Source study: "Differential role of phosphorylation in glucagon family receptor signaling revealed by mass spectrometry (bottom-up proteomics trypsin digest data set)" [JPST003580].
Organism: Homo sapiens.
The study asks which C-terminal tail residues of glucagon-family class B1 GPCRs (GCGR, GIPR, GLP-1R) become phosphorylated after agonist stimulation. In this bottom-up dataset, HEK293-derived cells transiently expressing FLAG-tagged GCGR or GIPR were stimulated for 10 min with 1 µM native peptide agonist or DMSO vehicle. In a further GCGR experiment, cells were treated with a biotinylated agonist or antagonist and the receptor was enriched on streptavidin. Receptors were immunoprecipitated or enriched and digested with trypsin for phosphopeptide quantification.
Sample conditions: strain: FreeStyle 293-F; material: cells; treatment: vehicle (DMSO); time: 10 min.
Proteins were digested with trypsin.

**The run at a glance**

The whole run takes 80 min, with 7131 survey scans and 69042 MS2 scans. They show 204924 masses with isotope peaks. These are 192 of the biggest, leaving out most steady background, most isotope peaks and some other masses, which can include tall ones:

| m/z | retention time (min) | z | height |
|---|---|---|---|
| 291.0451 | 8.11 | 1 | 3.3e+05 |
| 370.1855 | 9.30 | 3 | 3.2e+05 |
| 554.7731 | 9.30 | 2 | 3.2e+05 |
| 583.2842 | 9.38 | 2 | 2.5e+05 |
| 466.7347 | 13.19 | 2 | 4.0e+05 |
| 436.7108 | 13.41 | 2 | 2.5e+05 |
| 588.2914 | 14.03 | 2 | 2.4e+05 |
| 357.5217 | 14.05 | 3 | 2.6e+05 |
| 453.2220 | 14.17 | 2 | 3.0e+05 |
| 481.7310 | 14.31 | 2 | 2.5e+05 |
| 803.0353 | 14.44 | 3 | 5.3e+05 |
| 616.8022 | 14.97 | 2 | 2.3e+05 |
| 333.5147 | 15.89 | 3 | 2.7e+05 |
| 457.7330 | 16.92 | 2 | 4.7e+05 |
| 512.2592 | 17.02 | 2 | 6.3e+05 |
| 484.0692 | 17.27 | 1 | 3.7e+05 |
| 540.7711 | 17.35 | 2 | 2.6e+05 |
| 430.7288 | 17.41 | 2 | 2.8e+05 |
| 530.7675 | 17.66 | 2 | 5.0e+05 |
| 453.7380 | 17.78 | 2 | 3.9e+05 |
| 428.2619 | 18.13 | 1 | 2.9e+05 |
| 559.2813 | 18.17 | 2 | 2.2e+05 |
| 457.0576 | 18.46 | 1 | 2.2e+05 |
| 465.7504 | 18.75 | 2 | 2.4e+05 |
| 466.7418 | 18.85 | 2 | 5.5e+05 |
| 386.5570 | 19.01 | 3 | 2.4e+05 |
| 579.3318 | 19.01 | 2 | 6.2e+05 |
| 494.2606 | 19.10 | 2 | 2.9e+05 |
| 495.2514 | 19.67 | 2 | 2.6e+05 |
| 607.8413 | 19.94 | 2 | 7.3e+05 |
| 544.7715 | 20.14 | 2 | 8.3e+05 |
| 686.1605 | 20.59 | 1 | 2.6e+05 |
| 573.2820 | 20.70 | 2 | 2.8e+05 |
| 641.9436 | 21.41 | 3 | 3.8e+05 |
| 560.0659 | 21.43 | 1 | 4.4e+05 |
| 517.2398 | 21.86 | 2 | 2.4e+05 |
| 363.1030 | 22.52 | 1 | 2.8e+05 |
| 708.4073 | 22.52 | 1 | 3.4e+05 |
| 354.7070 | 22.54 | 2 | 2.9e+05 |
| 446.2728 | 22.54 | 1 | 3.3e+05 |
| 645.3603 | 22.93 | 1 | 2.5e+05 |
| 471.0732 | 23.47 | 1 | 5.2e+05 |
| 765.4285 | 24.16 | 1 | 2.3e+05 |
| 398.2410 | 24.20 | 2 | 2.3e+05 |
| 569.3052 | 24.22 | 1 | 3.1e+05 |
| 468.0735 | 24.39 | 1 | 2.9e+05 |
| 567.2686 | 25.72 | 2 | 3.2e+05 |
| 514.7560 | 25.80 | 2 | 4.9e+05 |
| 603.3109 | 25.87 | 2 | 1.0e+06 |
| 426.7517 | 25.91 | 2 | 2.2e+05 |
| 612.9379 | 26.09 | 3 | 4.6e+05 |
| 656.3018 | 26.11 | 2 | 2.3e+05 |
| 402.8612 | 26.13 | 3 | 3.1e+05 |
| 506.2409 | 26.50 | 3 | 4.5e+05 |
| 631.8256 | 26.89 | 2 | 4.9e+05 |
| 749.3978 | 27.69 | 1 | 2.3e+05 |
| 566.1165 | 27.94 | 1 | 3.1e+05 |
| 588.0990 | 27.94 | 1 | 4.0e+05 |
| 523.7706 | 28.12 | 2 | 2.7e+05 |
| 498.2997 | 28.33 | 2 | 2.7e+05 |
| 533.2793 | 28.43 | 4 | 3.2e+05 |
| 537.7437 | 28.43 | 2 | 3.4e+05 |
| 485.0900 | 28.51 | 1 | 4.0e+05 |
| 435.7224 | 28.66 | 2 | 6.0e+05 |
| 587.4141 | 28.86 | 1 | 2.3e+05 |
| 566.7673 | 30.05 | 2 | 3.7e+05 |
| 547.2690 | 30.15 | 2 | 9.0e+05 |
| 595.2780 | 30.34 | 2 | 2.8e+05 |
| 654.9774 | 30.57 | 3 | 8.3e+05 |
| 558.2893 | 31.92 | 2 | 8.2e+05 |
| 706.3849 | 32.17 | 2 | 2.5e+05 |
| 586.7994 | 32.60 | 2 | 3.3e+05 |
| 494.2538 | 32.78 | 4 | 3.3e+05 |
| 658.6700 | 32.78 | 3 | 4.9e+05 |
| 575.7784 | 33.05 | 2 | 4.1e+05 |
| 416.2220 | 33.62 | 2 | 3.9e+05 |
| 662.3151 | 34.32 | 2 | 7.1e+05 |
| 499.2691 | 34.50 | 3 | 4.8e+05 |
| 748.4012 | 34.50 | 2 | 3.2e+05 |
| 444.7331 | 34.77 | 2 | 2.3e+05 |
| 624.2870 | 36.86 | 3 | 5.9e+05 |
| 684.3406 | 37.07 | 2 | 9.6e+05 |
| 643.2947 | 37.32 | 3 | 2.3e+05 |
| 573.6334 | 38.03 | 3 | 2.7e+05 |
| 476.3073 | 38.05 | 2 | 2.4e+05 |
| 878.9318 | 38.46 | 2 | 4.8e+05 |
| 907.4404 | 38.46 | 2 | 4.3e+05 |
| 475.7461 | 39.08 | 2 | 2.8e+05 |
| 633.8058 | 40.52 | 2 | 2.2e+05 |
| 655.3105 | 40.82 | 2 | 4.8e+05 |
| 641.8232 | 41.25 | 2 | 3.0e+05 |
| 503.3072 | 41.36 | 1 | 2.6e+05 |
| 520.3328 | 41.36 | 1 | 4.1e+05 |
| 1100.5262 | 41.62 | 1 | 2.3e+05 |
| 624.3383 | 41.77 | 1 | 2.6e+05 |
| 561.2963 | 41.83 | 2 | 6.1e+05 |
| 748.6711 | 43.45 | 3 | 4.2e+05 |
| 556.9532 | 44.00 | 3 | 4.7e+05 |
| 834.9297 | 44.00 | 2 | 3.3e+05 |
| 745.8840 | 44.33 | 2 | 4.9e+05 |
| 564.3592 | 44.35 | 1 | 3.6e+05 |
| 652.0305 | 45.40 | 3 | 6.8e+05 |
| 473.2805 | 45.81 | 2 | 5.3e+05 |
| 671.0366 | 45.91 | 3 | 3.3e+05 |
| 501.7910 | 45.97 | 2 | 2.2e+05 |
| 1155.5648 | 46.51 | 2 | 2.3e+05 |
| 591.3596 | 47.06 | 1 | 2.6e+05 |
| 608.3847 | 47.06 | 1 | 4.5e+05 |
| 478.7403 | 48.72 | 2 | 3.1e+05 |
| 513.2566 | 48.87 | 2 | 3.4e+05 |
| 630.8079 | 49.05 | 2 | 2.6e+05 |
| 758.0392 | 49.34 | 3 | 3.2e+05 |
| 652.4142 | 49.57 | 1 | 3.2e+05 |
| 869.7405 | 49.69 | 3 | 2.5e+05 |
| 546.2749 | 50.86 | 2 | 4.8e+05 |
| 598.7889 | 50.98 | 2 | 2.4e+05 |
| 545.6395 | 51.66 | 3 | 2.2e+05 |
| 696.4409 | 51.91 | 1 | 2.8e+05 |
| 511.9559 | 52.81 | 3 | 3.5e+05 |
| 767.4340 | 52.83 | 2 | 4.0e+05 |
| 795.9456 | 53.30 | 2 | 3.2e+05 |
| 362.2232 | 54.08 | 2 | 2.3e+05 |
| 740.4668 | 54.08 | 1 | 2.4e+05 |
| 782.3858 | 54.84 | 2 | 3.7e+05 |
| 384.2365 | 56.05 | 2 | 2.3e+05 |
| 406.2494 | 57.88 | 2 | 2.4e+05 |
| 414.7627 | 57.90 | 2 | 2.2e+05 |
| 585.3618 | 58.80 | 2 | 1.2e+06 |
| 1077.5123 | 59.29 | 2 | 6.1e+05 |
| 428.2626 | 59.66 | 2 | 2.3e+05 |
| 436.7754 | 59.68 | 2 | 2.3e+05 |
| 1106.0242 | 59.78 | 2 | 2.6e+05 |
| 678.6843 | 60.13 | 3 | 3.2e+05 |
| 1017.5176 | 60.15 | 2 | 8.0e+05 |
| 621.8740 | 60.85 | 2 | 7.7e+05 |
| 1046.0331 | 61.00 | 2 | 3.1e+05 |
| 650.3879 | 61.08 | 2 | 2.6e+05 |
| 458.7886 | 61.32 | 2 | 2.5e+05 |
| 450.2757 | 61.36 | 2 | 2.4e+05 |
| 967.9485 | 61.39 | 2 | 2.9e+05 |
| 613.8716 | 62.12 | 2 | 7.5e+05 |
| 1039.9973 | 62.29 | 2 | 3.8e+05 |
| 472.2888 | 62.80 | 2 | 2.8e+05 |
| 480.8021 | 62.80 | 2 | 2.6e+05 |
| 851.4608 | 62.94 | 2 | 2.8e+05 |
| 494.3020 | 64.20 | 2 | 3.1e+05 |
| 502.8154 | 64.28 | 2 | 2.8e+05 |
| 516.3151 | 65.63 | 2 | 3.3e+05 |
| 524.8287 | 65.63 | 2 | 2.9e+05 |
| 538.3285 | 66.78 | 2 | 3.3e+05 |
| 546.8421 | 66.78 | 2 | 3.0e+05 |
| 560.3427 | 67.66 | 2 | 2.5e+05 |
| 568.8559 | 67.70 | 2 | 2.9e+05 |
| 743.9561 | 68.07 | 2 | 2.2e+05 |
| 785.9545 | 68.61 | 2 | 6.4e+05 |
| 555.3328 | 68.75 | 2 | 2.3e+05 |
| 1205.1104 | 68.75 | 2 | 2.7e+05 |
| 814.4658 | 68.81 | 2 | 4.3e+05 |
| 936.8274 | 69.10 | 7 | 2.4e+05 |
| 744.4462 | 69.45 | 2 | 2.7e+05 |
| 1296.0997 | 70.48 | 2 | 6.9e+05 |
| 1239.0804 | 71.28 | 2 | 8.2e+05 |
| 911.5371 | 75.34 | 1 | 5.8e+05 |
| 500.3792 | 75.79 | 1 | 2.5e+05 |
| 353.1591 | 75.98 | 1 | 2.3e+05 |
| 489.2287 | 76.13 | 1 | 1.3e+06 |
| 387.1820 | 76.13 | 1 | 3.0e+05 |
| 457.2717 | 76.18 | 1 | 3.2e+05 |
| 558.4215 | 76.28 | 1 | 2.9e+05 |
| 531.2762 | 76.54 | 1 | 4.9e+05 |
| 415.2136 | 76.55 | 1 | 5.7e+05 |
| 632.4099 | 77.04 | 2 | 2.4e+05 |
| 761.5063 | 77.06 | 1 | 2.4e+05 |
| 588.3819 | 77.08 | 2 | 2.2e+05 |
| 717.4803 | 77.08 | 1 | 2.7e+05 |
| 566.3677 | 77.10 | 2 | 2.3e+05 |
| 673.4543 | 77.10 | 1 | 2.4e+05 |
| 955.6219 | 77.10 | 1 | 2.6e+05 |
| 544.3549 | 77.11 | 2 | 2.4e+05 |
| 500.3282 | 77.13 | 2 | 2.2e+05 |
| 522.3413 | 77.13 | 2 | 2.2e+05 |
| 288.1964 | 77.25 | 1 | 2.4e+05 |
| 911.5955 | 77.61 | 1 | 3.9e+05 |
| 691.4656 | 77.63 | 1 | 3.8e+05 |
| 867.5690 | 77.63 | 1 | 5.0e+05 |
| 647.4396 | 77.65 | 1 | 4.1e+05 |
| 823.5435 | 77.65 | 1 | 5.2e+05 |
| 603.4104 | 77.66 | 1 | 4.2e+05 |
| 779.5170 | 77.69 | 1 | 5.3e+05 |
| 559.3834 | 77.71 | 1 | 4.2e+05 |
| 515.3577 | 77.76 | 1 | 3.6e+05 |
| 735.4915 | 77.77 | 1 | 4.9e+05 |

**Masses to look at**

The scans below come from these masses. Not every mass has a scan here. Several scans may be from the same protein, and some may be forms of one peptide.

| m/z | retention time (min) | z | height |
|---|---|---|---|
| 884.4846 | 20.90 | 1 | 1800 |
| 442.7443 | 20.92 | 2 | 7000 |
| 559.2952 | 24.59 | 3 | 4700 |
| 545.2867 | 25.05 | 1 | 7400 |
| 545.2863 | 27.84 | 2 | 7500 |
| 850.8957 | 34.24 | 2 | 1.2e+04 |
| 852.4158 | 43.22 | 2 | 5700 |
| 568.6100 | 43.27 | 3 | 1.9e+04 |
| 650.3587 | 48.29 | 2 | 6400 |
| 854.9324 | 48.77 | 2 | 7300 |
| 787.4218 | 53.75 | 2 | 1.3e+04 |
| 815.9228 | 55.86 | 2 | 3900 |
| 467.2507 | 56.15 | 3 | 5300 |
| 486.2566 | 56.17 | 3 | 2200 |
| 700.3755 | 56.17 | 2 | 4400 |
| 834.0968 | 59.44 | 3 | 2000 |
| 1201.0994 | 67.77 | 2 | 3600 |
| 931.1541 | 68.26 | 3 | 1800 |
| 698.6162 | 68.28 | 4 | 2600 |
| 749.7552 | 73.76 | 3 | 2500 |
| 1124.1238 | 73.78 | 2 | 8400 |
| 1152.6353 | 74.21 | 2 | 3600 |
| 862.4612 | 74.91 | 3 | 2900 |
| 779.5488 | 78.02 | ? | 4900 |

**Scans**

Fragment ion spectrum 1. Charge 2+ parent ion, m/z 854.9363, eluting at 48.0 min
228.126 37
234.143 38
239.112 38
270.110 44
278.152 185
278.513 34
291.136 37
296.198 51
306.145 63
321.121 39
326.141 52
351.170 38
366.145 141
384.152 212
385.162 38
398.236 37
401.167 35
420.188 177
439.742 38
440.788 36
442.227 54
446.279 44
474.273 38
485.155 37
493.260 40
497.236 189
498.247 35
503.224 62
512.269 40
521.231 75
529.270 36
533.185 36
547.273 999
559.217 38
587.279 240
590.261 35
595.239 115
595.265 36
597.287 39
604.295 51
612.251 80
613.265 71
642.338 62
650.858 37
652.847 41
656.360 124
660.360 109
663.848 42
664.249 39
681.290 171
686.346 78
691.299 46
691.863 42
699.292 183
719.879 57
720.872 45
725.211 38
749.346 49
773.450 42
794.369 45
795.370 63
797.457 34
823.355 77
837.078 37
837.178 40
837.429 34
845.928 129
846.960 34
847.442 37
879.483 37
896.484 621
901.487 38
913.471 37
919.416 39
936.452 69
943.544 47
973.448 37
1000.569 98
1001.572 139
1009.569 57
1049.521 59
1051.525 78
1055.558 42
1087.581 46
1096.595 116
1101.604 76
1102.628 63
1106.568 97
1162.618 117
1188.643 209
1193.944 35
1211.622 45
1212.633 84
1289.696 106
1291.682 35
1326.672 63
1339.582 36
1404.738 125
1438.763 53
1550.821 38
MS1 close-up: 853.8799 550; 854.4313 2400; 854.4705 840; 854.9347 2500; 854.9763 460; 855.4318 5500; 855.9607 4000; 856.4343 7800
Ranking: {"[Carbamidomethyl]-TFNTSTGGLLLPSDTK": 0.85}
From: X-ray repair cross-complementing protein 6 (XRCC6, P12956)
What each peak is: 547.273 -> y5, 1188.643 -> y12, 278.152 -> a2, 420.188 -> b3, 845.928 -> precursor-H2O^2+, 1162.618 -> b11, 660.360 -> y6, 1289.696 -> y13, 1000.569 -> y10, 823.355 -> b8, 1101.604 -> y11, 521.231 -> b4, 936.452 -> b9, 306.145 -> b2, 503.224 -> b4-H2O, 642.338 -> y6-H2O, 1049.521 -> b10, 943.544 -> y9, 691.299 -> b6-H2O, 773.450 -> y7, 919.416 -> b9-NH3, 1550.821 -> y15, 529.270 -> y5-H2O, 590.261 -> b5-H2O, 401.167 -> int(PSDT)

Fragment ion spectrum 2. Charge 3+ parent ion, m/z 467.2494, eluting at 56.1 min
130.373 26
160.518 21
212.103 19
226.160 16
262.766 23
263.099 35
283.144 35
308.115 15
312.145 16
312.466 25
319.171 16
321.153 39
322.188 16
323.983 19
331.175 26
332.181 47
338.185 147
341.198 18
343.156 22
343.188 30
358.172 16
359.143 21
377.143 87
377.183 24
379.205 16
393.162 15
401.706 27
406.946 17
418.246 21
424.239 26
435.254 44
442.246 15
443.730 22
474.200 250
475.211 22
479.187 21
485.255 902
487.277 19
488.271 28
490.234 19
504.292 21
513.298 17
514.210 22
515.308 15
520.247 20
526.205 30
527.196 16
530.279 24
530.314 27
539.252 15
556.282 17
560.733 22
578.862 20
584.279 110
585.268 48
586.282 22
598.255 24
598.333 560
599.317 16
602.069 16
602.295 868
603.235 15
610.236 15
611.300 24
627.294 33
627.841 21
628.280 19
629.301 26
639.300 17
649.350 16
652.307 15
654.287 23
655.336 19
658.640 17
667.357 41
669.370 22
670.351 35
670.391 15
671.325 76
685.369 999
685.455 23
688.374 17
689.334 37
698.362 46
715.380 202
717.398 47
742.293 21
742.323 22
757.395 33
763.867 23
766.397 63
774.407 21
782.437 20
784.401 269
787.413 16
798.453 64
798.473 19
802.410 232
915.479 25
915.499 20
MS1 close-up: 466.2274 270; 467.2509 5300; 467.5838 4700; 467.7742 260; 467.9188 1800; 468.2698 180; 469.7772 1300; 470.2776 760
Ranking: {"KPGGFDISLFYR": 0.90}
From: X-ray repair cross-complementing protein 6 (XRCC6, P12956)
What each peak is: 685.369 -> y5, 485.255 -> y3, 602.295 -> b6, 598.333 -> y4, 784.401 -> b8-H2O, 474.200 -> int(PGGFD), 802.410 -> b8, 715.380 -> b7, 338.185 -> y2, 584.279 -> b6-H2O, 798.453 -> y6, 585.268 -> b6-NH3, 667.357 -> y5-H2O, 321.153 -> y2-NH3, 343.188 -> y5^2+, 401.706 -> b8^2+, 915.499 -> b9, 212.103 -> int(PGG), 322.188 -> b4-H2O

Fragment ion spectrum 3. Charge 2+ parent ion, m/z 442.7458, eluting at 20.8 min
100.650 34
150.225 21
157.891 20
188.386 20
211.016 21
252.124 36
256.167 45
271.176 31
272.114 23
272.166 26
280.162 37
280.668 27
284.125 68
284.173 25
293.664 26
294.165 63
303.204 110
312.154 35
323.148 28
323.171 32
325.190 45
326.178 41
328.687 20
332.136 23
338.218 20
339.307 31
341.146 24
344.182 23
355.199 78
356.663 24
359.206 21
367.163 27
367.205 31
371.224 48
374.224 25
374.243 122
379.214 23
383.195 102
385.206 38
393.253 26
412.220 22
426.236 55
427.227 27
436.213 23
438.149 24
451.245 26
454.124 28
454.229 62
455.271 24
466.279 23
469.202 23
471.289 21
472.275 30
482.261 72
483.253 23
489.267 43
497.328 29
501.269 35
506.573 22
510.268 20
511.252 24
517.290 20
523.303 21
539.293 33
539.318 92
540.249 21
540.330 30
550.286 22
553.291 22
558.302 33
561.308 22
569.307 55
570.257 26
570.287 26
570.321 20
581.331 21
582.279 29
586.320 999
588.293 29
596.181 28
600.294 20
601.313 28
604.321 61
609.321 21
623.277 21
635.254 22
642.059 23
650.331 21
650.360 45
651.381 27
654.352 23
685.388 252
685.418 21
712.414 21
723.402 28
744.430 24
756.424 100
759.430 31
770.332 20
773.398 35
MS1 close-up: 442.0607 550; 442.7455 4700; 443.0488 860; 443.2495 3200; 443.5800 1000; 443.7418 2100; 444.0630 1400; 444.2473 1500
Ranking: {"[Carbamidomethyl]-AAVPDAVGK": 0.90}
From: Sodium/potassium-transporting ATPase subunit alpha-1 (ATP1A1, P05023) (or a close relative)
What each peak is: 586.320 -> y6, 685.388 -> y7, 374.243 -> y4, 303.204 -> y3, 383.195 -> int(AVPD), 756.424 -> y8, 284.125 -> int(PDA), 489.267 -> y5, 312.154 -> int(VPD), 271.176 -> a3, 293.664 -> y6^2+, 511.252 -> b5, 483.253 -> a5

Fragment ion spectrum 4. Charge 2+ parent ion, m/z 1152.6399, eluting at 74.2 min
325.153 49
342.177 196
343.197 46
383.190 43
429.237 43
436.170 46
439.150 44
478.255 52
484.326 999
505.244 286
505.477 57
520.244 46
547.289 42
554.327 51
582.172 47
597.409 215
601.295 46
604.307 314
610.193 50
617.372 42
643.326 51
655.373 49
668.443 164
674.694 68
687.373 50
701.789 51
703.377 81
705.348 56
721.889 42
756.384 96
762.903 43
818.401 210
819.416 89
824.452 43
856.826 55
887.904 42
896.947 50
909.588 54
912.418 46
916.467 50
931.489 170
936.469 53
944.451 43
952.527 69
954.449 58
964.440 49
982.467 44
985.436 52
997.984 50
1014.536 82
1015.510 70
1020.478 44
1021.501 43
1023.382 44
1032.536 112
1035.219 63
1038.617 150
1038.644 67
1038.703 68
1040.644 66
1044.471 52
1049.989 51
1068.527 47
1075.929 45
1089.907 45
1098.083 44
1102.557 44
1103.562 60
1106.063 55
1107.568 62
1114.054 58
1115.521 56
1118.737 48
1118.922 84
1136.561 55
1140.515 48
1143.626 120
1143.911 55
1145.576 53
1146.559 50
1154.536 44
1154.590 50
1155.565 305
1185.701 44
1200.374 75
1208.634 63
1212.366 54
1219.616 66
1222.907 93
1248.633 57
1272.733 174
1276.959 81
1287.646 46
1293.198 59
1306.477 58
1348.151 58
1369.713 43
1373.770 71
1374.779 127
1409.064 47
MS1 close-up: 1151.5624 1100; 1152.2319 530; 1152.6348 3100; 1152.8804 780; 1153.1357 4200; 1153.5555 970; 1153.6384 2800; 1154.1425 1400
Ranking: {"[Carbamidomethyl]-VGQYVVDLTSFEQLALPVLR": 0.75}
From: Cancer-related nucleoside-triphosphatase (NTPCR, Q9BSD7), if the peptide is right
What each peak is: 484.326 -> y4, 604.307 -> b5, 505.244 -> b4, 597.409 -> y5, 818.401 -> b7, 342.177 -> b3, 1272.733 -> y11, 931.489 -> b8, 668.443 -> y6, 1143.626 -> precursor-H2O^2+, 1032.536 -> b9, 1014.536 -> b9-H2O, 703.377 -> b6, 1373.770 -> y12, 1015.510 -> b9-NH3, 1248.633 -> b11-H2O, 909.588 -> y8, 325.153 -> b3-NH3, 1185.701 -> y10, 429.237 -> int(VDLT)

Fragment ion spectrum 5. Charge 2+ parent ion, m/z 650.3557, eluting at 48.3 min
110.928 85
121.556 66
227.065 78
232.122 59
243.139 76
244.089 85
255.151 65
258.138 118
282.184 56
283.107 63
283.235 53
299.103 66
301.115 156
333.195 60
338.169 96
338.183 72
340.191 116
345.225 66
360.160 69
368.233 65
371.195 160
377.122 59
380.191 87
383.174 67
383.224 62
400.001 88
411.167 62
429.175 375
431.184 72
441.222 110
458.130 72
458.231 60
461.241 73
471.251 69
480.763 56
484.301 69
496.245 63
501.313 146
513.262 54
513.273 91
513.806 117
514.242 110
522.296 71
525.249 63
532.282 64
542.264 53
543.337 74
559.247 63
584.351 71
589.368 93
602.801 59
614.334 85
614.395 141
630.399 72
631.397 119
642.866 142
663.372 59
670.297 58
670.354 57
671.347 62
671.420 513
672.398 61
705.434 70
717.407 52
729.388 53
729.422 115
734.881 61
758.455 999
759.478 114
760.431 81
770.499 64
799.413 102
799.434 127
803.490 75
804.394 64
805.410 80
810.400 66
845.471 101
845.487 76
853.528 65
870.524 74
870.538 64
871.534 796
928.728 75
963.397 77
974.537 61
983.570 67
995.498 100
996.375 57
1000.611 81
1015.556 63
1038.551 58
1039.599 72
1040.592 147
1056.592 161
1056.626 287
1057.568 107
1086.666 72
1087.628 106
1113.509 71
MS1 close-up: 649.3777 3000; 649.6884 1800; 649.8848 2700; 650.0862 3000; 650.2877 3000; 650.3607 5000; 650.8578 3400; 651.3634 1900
Ranking: {"[Carbamidomethyl]-DAGQISGLNVLR": 0.70}
From: Stress-70 protein, mitochondrial (HSPA9, P38646), if the peptide is right
What each peak is: 758.455 -> y7, 871.534 -> y8, 671.420 -> y6, 429.175 -> b4, 1056.626 -> y10, 301.115 -> b3, 501.313 -> y4, 614.395 -> y5, 995.498 -> b10-NH3, 244.089 -> b2, 1039.599 -> y10-NH3, 853.528 -> y8-H2O, 283.107 -> b3-H2O, 411.167 -> b4-H2O, 542.264 -> b5

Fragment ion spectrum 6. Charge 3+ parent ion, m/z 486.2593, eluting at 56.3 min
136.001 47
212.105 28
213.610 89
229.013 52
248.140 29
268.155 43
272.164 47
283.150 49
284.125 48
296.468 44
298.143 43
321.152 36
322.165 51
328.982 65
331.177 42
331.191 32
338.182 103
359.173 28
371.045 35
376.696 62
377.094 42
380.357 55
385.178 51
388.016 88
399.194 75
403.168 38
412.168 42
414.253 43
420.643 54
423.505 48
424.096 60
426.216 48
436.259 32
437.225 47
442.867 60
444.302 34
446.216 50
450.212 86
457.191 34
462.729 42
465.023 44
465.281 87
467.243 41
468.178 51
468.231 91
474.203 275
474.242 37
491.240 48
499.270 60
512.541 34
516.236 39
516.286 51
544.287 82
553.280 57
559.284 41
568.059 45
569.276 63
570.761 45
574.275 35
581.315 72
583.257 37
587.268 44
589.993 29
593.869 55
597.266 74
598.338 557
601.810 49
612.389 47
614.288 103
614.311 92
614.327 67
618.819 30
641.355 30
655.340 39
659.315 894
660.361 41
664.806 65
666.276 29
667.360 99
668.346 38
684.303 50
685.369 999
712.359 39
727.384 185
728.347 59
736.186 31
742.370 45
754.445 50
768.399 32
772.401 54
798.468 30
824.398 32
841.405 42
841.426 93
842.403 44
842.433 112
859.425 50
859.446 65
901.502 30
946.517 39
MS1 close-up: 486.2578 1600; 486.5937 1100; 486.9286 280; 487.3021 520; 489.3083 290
Ranking: {"[Carbamidomethyl]-KPGGFDISLFYR": 0.30}
From: X-ray repair cross-complementing protein 6 (XRCC6, P12956), if the peptide is right
What each peak is: 685.369 -> y5, 659.315 -> b6, 598.338 -> y4, 338.182 -> y2, 667.360 -> y5-H2O, 841.426 -> b8-H2O, 468.231 -> y3-NH3, 544.287 -> b5, 581.315 -> y4-NH3, 772.401 -> b7, 859.425 -> b8, 842.403 -> b8-NH3, 467.243 -> y3-H2O, 559.284 -> y9^2+, 668.346 -> y5-NH3, 321.152 -> y2-NH3, 359.173 -> int(PGGF)

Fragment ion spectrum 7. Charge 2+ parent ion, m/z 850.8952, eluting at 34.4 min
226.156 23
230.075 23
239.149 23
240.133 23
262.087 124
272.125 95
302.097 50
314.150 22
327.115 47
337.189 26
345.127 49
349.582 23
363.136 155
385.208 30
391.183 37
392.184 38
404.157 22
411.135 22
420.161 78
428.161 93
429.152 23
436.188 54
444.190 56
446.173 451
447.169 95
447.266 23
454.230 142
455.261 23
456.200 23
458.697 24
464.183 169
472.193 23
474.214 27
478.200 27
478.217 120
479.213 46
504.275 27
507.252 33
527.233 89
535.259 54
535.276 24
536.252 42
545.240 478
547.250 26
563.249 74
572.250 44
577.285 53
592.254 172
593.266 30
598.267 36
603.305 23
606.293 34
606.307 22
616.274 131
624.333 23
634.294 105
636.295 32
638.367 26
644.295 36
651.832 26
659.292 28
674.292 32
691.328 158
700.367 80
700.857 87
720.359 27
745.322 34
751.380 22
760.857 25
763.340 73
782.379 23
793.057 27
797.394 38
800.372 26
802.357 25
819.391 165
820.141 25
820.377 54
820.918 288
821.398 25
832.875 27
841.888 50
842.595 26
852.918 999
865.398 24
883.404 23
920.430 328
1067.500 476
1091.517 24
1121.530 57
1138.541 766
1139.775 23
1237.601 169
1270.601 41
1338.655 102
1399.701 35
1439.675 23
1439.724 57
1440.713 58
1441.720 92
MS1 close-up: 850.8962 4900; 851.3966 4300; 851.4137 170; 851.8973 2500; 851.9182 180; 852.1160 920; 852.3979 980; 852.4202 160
Ranking: {"TC[Carbamidomethyl]TTVAFTQVNSEDK": 0.99}
From: Large ribosomal subunit protein eL8 (RPL7A, P62424)
What each peak is: 1138.541 -> y10, 545.240 -> b5-H2O, 1067.500 -> y9, 446.173 -> b4-H2O, 920.430 -> y8, 592.254 -> y5, 464.183 -> b4, 1237.601 -> y11, 819.391 -> y7, 691.328 -> y6, 363.136 -> b3, 616.274 -> b6-H2O, 262.087 -> b2, 478.217 -> y4, 634.294 -> b6, 1338.655 -> y12, 563.249 -> b5, 763.340 -> b7-H2O, 1439.724 -> y13, 1121.530 -> y10-NH3, 535.259 -> a5, 436.188 -> a4, 841.888 -> precursor-H2O^2+, 345.127 -> b3-H2O, 391.183 -> y3, 606.293 -> a6, 674.292 -> y6-NH3, 720.359 -> y13^2+, 800.372 -> y14^2+, 802.357 -> y7-NH3, 1091.517 -> b10-H2O, 1439.675 -> b13

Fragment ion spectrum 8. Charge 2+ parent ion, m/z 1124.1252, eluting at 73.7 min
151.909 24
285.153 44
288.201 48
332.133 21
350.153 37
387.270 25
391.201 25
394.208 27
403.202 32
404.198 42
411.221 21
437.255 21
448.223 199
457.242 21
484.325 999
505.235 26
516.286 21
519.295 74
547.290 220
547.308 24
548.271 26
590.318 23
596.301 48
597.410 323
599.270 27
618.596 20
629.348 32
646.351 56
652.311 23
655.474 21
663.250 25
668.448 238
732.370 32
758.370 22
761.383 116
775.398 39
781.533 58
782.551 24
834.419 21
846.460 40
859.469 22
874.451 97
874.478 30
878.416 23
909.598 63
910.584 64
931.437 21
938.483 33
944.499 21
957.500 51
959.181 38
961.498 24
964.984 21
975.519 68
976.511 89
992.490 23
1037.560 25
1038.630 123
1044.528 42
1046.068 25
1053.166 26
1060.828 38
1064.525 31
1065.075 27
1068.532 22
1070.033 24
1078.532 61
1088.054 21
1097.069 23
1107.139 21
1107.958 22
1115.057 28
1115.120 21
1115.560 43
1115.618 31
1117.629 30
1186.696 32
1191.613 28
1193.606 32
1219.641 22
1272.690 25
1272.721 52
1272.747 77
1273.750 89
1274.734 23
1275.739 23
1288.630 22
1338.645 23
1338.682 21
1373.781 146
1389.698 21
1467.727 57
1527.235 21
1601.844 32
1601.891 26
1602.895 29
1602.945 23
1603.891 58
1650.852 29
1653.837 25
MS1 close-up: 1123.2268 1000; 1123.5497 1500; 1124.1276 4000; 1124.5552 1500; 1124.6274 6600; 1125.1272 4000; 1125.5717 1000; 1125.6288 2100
Ranking: {"VGQYVVDLTSFEQLALPVLR": 0.99}
From: Cancer-related nucleoside-triphosphatase (NTPCR, Q9BSD7)
What each peak is: 484.325 -> y4, 597.410 -> y5, 668.448 -> y6, 547.290 -> b5, 448.223 -> b4, 1373.781 -> y12, 1038.630 -> y9, 761.383 -> b7, 519.295 -> a5, 975.519 -> b9, 909.598 -> y8, 781.533 -> y7, 646.351 -> b6, 1272.721 -> y11, 957.500 -> b9-H2O, 288.201 -> y2, 285.153 -> b3, 1044.528 -> b10-H2O, 1115.618 -> precursor-NH3^2+, 874.478 -> b8, 1602.895 -> y14 13C, 1650.852 -> b15, 1191.613 -> b11-H2O, 1601.891 -> y14, 1046.068 -> y18^2+, 387.270 -> y3, 391.201 -> int(QYV), 1037.560 -> y18-NH3^2+, 1338.645 -> b12, 1115.120 -> precursor-H2O^2+

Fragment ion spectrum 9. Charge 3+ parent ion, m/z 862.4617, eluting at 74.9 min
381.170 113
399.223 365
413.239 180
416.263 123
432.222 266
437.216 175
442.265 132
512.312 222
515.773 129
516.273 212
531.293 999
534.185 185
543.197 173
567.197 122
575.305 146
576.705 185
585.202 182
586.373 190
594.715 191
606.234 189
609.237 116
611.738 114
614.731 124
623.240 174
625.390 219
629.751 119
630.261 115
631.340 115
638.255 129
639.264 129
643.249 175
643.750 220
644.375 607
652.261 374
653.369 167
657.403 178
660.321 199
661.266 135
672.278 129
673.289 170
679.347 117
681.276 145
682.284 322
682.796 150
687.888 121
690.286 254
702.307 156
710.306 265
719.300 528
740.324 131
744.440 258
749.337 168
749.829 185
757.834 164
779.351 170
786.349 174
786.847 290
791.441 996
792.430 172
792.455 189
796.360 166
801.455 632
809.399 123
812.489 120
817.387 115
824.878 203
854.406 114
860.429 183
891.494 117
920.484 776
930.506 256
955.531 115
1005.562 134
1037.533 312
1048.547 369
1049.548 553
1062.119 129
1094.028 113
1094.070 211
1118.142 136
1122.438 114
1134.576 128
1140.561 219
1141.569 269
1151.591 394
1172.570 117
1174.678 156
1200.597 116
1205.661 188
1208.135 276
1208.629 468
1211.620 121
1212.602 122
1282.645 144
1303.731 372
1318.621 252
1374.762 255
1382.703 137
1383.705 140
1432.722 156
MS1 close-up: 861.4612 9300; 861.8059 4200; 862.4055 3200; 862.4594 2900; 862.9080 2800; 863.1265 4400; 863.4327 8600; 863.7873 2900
Ranking: {"VAIDILIEHGLEAYQEFLVQER": 0.99}
From: Protein FAM83B (FAM83B, Q5T0W9)
What each peak is: 531.293 -> y4, 791.441 -> y6, 920.484 -> y7, 644.375 -> y5, 1208.629 -> y20^2+ 13C, 1151.591 -> y19^2+, 1303.731 -> b12, 1048.547 -> y8, 399.223 -> b4, 1037.533 -> y17^2+, 1208.135 -> y20^2+, 432.222 -> y3, 1374.762 -> b13, 512.312 -> b5, 625.390 -> b6, 1094.070 -> y18^2+, 413.239 -> int(AIDI), 437.216 -> int(IEHG), 1174.678 -> b11, 1282.645 -> y10, 515.773 -> y8-H2O^2+, 687.888 -> b13^2+, 1211.620 -> y9

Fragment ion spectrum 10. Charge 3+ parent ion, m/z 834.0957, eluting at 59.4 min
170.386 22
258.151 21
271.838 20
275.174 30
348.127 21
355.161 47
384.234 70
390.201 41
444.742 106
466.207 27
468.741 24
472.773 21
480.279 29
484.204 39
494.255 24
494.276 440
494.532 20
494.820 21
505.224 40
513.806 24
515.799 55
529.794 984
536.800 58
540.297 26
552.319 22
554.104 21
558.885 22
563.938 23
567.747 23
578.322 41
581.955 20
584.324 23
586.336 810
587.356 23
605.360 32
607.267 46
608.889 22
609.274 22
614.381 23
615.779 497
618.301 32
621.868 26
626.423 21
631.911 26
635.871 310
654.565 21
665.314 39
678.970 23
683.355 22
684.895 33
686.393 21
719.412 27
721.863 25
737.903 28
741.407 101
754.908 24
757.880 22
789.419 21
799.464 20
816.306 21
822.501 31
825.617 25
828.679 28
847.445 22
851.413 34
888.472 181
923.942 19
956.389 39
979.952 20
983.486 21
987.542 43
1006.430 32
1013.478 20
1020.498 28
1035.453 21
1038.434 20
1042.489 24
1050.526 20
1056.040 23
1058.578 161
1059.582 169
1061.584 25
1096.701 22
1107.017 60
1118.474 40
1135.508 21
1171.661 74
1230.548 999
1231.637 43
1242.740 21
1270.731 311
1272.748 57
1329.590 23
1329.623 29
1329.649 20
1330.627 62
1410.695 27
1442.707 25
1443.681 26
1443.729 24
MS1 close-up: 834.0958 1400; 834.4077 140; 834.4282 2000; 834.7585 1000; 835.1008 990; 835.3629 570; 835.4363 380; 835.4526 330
Ranking: {"RNIPPYFVALVPQEEELDDQK": 0.99}
From: X-ray repair cross-complementing protein 6 (XRCC6, P12956)
What each peak is: 1230.548 -> y10, 529.794 -> b9^2+, 586.336 -> b10^2+, 615.779 -> y10^2+, 494.276 -> b8^2+, 1270.731 -> b11, 635.871 -> b11^2+, 888.472 -> b7, 1059.582 -> b9 13C, 1058.578 -> b9, 444.742 -> b7^2+, 741.407 -> b6, 1171.661 -> b10, 384.234 -> b3, 355.161 -> int(PQE), 607.267 -> y10-NH3^2+, 987.542 -> b8, 390.201 -> y3, 505.224 -> y4, 665.314 -> y11^2+, 484.204 -> int(PQEE), 618.301 -> y5, 275.174 -> y2, 1329.623 -> y11, 721.863 -> y12^2+, 1442.707 -> y12, 1056.040 -> b18^2+, 1242.740 -> a11, 1050.526 -> y18-NH3^2+

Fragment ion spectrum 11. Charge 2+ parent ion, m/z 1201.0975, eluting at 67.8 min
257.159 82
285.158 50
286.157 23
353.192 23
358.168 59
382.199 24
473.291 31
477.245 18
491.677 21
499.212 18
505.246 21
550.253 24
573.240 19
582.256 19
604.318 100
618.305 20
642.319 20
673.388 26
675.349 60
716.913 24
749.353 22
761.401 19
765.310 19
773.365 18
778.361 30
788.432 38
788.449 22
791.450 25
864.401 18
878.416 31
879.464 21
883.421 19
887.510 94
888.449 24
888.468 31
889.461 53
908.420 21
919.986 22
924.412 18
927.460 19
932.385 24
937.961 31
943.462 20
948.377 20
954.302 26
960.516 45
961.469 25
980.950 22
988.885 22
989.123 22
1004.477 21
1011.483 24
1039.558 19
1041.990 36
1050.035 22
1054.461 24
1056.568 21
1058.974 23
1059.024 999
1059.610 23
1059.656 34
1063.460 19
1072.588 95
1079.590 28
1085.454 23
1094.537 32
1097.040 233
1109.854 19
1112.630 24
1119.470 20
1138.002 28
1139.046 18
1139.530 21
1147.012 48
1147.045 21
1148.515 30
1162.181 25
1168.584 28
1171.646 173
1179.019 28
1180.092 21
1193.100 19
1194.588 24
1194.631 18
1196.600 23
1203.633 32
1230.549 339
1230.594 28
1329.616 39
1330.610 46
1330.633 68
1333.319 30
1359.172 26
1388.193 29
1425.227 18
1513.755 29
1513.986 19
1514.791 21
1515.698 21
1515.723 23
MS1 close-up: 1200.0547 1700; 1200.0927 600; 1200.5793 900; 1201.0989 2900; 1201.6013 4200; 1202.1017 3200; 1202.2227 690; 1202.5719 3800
Ranking: {"[Carbamidomethyl]-NIPPYFVALVPQEEELDDQK": 0.40}
From: X-ray repair cross-complementing protein 6 (XRCC6, P12956), if the peptide is right
What each peak is: 1059.024 -> y18^2+, 1230.549 -> y10, 1171.646 -> b10, 604.318 -> int(PPYFV), 1072.588 -> b9, 257.159 -> a2, 675.349 -> int(PPYFVA), 285.158 -> b2, 1330.610 -> y11 13C, 1329.616 -> y11, 888.468 -> b7, 1513.755 -> y13, 1050.035 -> y18-H2O^2+, 505.246 -> int(PPYF), 618.305 -> y5, 642.319 -> b5

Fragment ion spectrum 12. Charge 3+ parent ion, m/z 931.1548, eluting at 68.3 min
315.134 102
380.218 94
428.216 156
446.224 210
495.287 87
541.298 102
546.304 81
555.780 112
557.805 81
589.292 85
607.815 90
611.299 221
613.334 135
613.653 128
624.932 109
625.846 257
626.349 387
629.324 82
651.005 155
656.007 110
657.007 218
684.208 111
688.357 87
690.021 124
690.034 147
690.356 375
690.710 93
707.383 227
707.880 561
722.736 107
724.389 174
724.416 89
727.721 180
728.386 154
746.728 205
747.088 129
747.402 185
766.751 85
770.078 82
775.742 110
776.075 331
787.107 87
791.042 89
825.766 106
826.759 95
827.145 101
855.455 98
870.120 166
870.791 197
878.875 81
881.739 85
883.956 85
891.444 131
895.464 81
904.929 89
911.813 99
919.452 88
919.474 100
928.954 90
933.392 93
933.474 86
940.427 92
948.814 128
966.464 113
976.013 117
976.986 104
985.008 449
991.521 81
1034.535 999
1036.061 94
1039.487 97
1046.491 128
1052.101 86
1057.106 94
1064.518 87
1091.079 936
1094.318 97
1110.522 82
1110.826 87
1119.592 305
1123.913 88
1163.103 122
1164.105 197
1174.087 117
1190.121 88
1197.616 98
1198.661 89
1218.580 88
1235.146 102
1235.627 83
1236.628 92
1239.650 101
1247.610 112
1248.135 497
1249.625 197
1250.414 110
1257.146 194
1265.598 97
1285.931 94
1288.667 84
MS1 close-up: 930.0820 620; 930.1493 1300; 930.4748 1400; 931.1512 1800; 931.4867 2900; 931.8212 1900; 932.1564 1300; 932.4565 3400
Ranking: {"HHYLRPSLFVYPEESLVIGSSTLF": 0.90}
From: X-ray repair cross-complementing protein 6 (XRCC6, P12956)
What each peak is: 1034.535 -> b17^2+, 1091.079 -> b18^2+, 1248.135 -> b22-H2O^2+, 985.008 -> b16^2+, 626.349 -> b10^2+ 13C, 690.356 -> b5-NH3, 1119.592 -> b19^2+, 625.846 -> b10^2+, 707.383 -> b5, 611.299 -> y6, 1257.146 -> b22^2+, 724.389 -> y7, 1163.103 -> b20^2+, 1197.616 -> b21-H2O^2+, 380.218 -> y3, 919.452 -> b15-H2O^2+

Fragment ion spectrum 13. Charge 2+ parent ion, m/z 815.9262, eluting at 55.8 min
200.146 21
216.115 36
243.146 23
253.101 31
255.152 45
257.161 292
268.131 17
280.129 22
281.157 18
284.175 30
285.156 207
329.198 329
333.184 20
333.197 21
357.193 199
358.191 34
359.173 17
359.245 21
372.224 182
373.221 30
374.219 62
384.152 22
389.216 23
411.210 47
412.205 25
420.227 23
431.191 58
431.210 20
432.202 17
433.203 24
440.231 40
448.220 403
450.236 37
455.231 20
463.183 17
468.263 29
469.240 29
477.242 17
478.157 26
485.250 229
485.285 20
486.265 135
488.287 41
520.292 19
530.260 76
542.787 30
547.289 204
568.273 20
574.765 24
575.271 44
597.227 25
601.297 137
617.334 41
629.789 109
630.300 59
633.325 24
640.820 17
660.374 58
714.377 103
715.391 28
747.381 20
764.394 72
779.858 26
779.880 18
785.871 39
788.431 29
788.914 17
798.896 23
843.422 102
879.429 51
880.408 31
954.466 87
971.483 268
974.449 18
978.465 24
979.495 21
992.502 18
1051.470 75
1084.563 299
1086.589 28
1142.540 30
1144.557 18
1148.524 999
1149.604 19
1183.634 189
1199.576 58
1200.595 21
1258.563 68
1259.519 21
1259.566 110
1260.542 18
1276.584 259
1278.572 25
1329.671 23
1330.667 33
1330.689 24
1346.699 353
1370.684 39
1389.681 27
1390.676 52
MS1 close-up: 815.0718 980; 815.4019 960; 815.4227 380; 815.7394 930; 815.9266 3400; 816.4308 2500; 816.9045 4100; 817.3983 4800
Ranking: {"[Carbamidomethyl]-NIYVLQELDNPGAK": 0.60}
From: X-ray repair cross-complementing protein 6 (XRCC6, P12956), if the peptide is right
What each peak is: 448.220 -> b3, 1346.699 -> y12, 1084.563 -> y10, 257.161 -> a2, 971.483 -> y9, 285.156 -> b2, 547.289 -> b4, 1183.634 -> y11, 372.224 -> y4, 601.297 -> y6, 486.265 -> y5, 714.377 -> y7, 843.422 -> y8, 530.260 -> b4-NH3, 431.191 -> b3-NH3, 660.374 -> b5, 1330.667 -> y12-NH3 13C, 542.787 -> y10^2+, 469.240 -> y5-NH3, 788.431 -> b6, 420.227 -> a3, 1329.671 -> y12-NH3, 384.152 -> int(DNPG), 268.131 -> b2-NH3, 477.242 -> y9-H2O^2+

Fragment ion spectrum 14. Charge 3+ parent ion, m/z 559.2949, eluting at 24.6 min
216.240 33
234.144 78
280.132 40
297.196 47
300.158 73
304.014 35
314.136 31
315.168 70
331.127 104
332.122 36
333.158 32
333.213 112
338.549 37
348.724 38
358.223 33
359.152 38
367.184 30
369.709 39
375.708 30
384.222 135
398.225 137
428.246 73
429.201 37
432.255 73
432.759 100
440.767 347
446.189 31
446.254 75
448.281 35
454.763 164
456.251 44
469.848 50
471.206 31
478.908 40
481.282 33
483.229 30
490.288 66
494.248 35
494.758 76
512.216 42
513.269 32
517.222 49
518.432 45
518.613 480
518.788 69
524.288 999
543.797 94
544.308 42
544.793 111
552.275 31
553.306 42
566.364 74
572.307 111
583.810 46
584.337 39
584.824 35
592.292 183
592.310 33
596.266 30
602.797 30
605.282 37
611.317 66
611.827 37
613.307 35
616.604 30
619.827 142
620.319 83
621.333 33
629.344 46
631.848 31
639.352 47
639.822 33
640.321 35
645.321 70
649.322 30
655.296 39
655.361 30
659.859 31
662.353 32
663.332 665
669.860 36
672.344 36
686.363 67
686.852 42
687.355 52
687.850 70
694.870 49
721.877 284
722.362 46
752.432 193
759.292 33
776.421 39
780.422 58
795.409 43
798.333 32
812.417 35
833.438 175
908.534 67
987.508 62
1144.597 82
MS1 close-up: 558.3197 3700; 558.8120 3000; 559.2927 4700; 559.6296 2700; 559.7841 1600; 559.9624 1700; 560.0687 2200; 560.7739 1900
Ranking: {"KADIGVAM[Carbamidomethyl]GIAGSDVSK": 0.75}
From: Sodium/potassium-transporting ATPase subunit alpha-1 (ATP1A1, P05023) (or a close relative), if the peptide is right
What each peak is: 663.332 -> y7, 721.877 -> b15^2+, 592.292 -> y6, 833.438 -> y9, 333.213 -> y3, 331.127 -> int(AGSD), 234.144 -> y2, 428.246 -> b4, 300.158 -> int(ADI), 315.168 -> b3, 645.321 -> y7-H2O, 776.421 -> y8, 584.337 -> b6, 672.344 -> b14^2+

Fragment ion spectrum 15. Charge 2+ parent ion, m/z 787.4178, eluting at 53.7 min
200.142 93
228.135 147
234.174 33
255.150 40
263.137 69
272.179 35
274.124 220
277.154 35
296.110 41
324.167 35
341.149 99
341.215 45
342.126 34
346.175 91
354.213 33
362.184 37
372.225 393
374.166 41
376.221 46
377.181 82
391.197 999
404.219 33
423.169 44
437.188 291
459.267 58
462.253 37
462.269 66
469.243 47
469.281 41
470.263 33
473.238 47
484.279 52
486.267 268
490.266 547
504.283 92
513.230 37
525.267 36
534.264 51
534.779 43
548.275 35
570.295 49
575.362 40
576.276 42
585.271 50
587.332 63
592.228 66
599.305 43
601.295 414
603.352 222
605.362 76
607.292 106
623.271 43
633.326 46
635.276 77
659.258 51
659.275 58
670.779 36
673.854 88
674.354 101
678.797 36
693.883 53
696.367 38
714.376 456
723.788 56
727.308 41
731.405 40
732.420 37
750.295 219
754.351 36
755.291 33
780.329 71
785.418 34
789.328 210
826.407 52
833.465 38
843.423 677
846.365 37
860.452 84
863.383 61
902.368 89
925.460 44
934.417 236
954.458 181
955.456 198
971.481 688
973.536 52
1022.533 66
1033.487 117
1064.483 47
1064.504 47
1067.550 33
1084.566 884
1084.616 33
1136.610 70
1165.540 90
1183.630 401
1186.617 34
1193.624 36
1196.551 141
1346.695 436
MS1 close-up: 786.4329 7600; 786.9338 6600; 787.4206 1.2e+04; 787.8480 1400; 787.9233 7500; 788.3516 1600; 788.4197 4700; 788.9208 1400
Ranking: {"NIYVLQELDNPGAK": 0.99}
From: X-ray repair cross-complementing protein 6 (XRCC6, P12956)
What each peak is: 391.197 -> b3, 1084.566 -> y10, 971.481 -> y9, 843.423 -> y8, 490.266 -> b4, 714.376 -> y7, 1346.695 -> y12, 601.295 -> y6, 1183.630 -> y11, 372.225 -> y4, 486.267 -> y5, 603.352 -> b5, 955.456 -> y9-NH3 13C, 954.458 -> y9-NH3, 228.135 -> b2, 674.354 -> y12^2+ 13C, 200.142 -> a2, 504.283 -> int(YVLQ), 673.854 -> y12^2+, 860.452 -> b7, 263.137 -> int(YV), 462.269 -> a4, 484.279 -> int(LQEL), 973.536 -> b8, 469.243 -> y5-NH3, 473.238 -> b4-NH3, 376.221 -> int(IYV), 731.405 -> b6, 696.367 -> y7-H2O, 277.154 -> int(IY), 354.213 -> y4-H2O, 470.263 -> int(VLQE)

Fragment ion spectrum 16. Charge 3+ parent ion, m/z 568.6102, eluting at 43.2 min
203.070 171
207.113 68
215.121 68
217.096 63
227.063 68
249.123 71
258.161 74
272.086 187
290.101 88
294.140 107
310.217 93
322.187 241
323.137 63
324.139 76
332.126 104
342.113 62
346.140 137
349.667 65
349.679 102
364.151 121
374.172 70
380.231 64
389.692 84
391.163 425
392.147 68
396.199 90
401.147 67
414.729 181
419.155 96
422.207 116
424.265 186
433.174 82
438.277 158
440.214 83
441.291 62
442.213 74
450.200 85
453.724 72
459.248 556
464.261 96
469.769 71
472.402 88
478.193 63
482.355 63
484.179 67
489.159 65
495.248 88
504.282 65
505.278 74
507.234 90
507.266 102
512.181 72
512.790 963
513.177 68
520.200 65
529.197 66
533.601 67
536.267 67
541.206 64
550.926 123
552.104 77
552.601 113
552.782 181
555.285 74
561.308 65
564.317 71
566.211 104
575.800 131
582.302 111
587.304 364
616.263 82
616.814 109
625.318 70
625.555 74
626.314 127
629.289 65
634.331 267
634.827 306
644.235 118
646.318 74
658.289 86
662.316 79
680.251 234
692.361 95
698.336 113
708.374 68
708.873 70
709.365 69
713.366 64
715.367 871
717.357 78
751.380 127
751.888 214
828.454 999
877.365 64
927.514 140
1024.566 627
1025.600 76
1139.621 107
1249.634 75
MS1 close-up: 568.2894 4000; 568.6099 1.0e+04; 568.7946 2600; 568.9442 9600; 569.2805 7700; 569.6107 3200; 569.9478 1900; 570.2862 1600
Ranking: {"SDSFENPVLQQHFR": 0.99}
From: X-ray repair cross-complementing protein 6 (XRCC6, P12956)
What each peak is: 828.454 -> y6, 512.790 -> y8^2+, 715.367 -> y5, 1024.566 -> y8, 459.248 -> y3, 391.163 -> int(FEN), 587.304 -> y4, 634.827 -> y10^2+ 13C, 634.331 -> y10^2+, 322.187 -> y2, 680.251 -> b6, 751.888 -> y12^2+ 13C, 272.086 -> b3-H2O, 414.729 -> y6^2+, 203.070 -> b2, 927.514 -> y7, 346.140 -> int(SFE-H2O), 751.380 -> y12^2+, 364.151 -> int(SFE), 698.336 -> y5-NH3, 566.211 -> b5, 507.266 -> int(LQQH), 419.155 -> b4-H2O, 464.261 -> y7^2+, 290.101 -> b3, 440.214 -> int(ENPV), 1249.634 -> y10-H2O, 442.213 -> y3-NH3, 625.318 -> y10-H2O^2+, 349.667 -> y5-NH3^2+, 504.282 -> y8-NH3^2+, 478.193 -> int(SFEN)

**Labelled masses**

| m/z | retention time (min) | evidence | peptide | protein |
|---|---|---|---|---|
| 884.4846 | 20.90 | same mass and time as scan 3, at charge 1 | [Carbamidomethyl]-AAVPDAVGK | ATP1A1 (or a close relative) |
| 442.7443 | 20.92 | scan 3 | [Carbamidomethyl]-AAVPDAVGK | ATP1A1 (or a close relative) |
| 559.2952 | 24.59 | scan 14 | KADIGVAM[Carbamidomethyl]GIAGSDVSK (uncertain) | ATP1A1 (or a close relative), if the peptide is right |
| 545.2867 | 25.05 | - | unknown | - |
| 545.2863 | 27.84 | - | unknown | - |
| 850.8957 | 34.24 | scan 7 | TC[Carbamidomethyl]TTVAFTQVNSEDK | RPL7A |
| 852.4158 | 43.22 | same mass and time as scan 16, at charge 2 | SDSFENPVLQQHFR | XRCC6 |
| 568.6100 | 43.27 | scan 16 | SDSFENPVLQQHFR | XRCC6 |
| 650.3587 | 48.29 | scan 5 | [Carbamidomethyl]-DAGQISGLNVLR (uncertain) | HSPA9, if the peptide is right |
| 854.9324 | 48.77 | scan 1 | [Carbamidomethyl]-TFNTSTGGLLLPSDTK | XRCC6 |
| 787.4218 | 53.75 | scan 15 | NIYVLQELDNPGAK | XRCC6 |
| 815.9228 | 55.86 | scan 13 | [Carbamidomethyl]-NIYVLQELDNPGAK (uncertain) | XRCC6, if the peptide is right |
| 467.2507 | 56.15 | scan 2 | KPGGFDISLFYR | XRCC6 |
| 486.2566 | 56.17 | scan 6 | [Carbamidomethyl]-KPGGFDISLFYR (only a guess) | XRCC6, if the peptide is right |
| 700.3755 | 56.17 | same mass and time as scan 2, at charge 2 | KPGGFDISLFYR | XRCC6 |
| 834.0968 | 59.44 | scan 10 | RNIPPYFVALVPQEEELDDQK | XRCC6 |
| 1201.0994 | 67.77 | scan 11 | [Carbamidomethyl]-NIPPYFVALVPQEEELDDQK (only a guess) | XRCC6, if the peptide is right |
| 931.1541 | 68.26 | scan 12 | HHYLRPSLFVYPEESLVIGSSTLF | XRCC6 |
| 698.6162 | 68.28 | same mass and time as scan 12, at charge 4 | HHYLRPSLFVYPEESLVIGSSTLF | XRCC6 |
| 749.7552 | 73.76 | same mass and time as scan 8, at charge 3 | VGQYVVDLTSFEQLALPVLR | NTPCR |
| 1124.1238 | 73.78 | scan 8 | VGQYVVDLTSFEQLALPVLR | NTPCR |
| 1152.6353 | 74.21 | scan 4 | [Carbamidomethyl]-VGQYVVDLTSFEQLALPVLR (uncertain) | NTPCR, if the peptide is right |
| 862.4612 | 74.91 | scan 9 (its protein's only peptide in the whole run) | VAIDILIEHGLEAYQEFLVQER | FAM83B (rests on one peptide) |
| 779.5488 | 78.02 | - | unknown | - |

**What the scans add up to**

- Scans 1, 2, 10, 12, 15 and 16: 6 peptides of X-ray repair cross-complementing protein 6 (XRCC6, P12956). These scans cover residues 101-114, 207-218, 302-317, 359-382, 404-424 and 475-488 of its 609 residues. Scans 6, 11 and 13 may belong here too.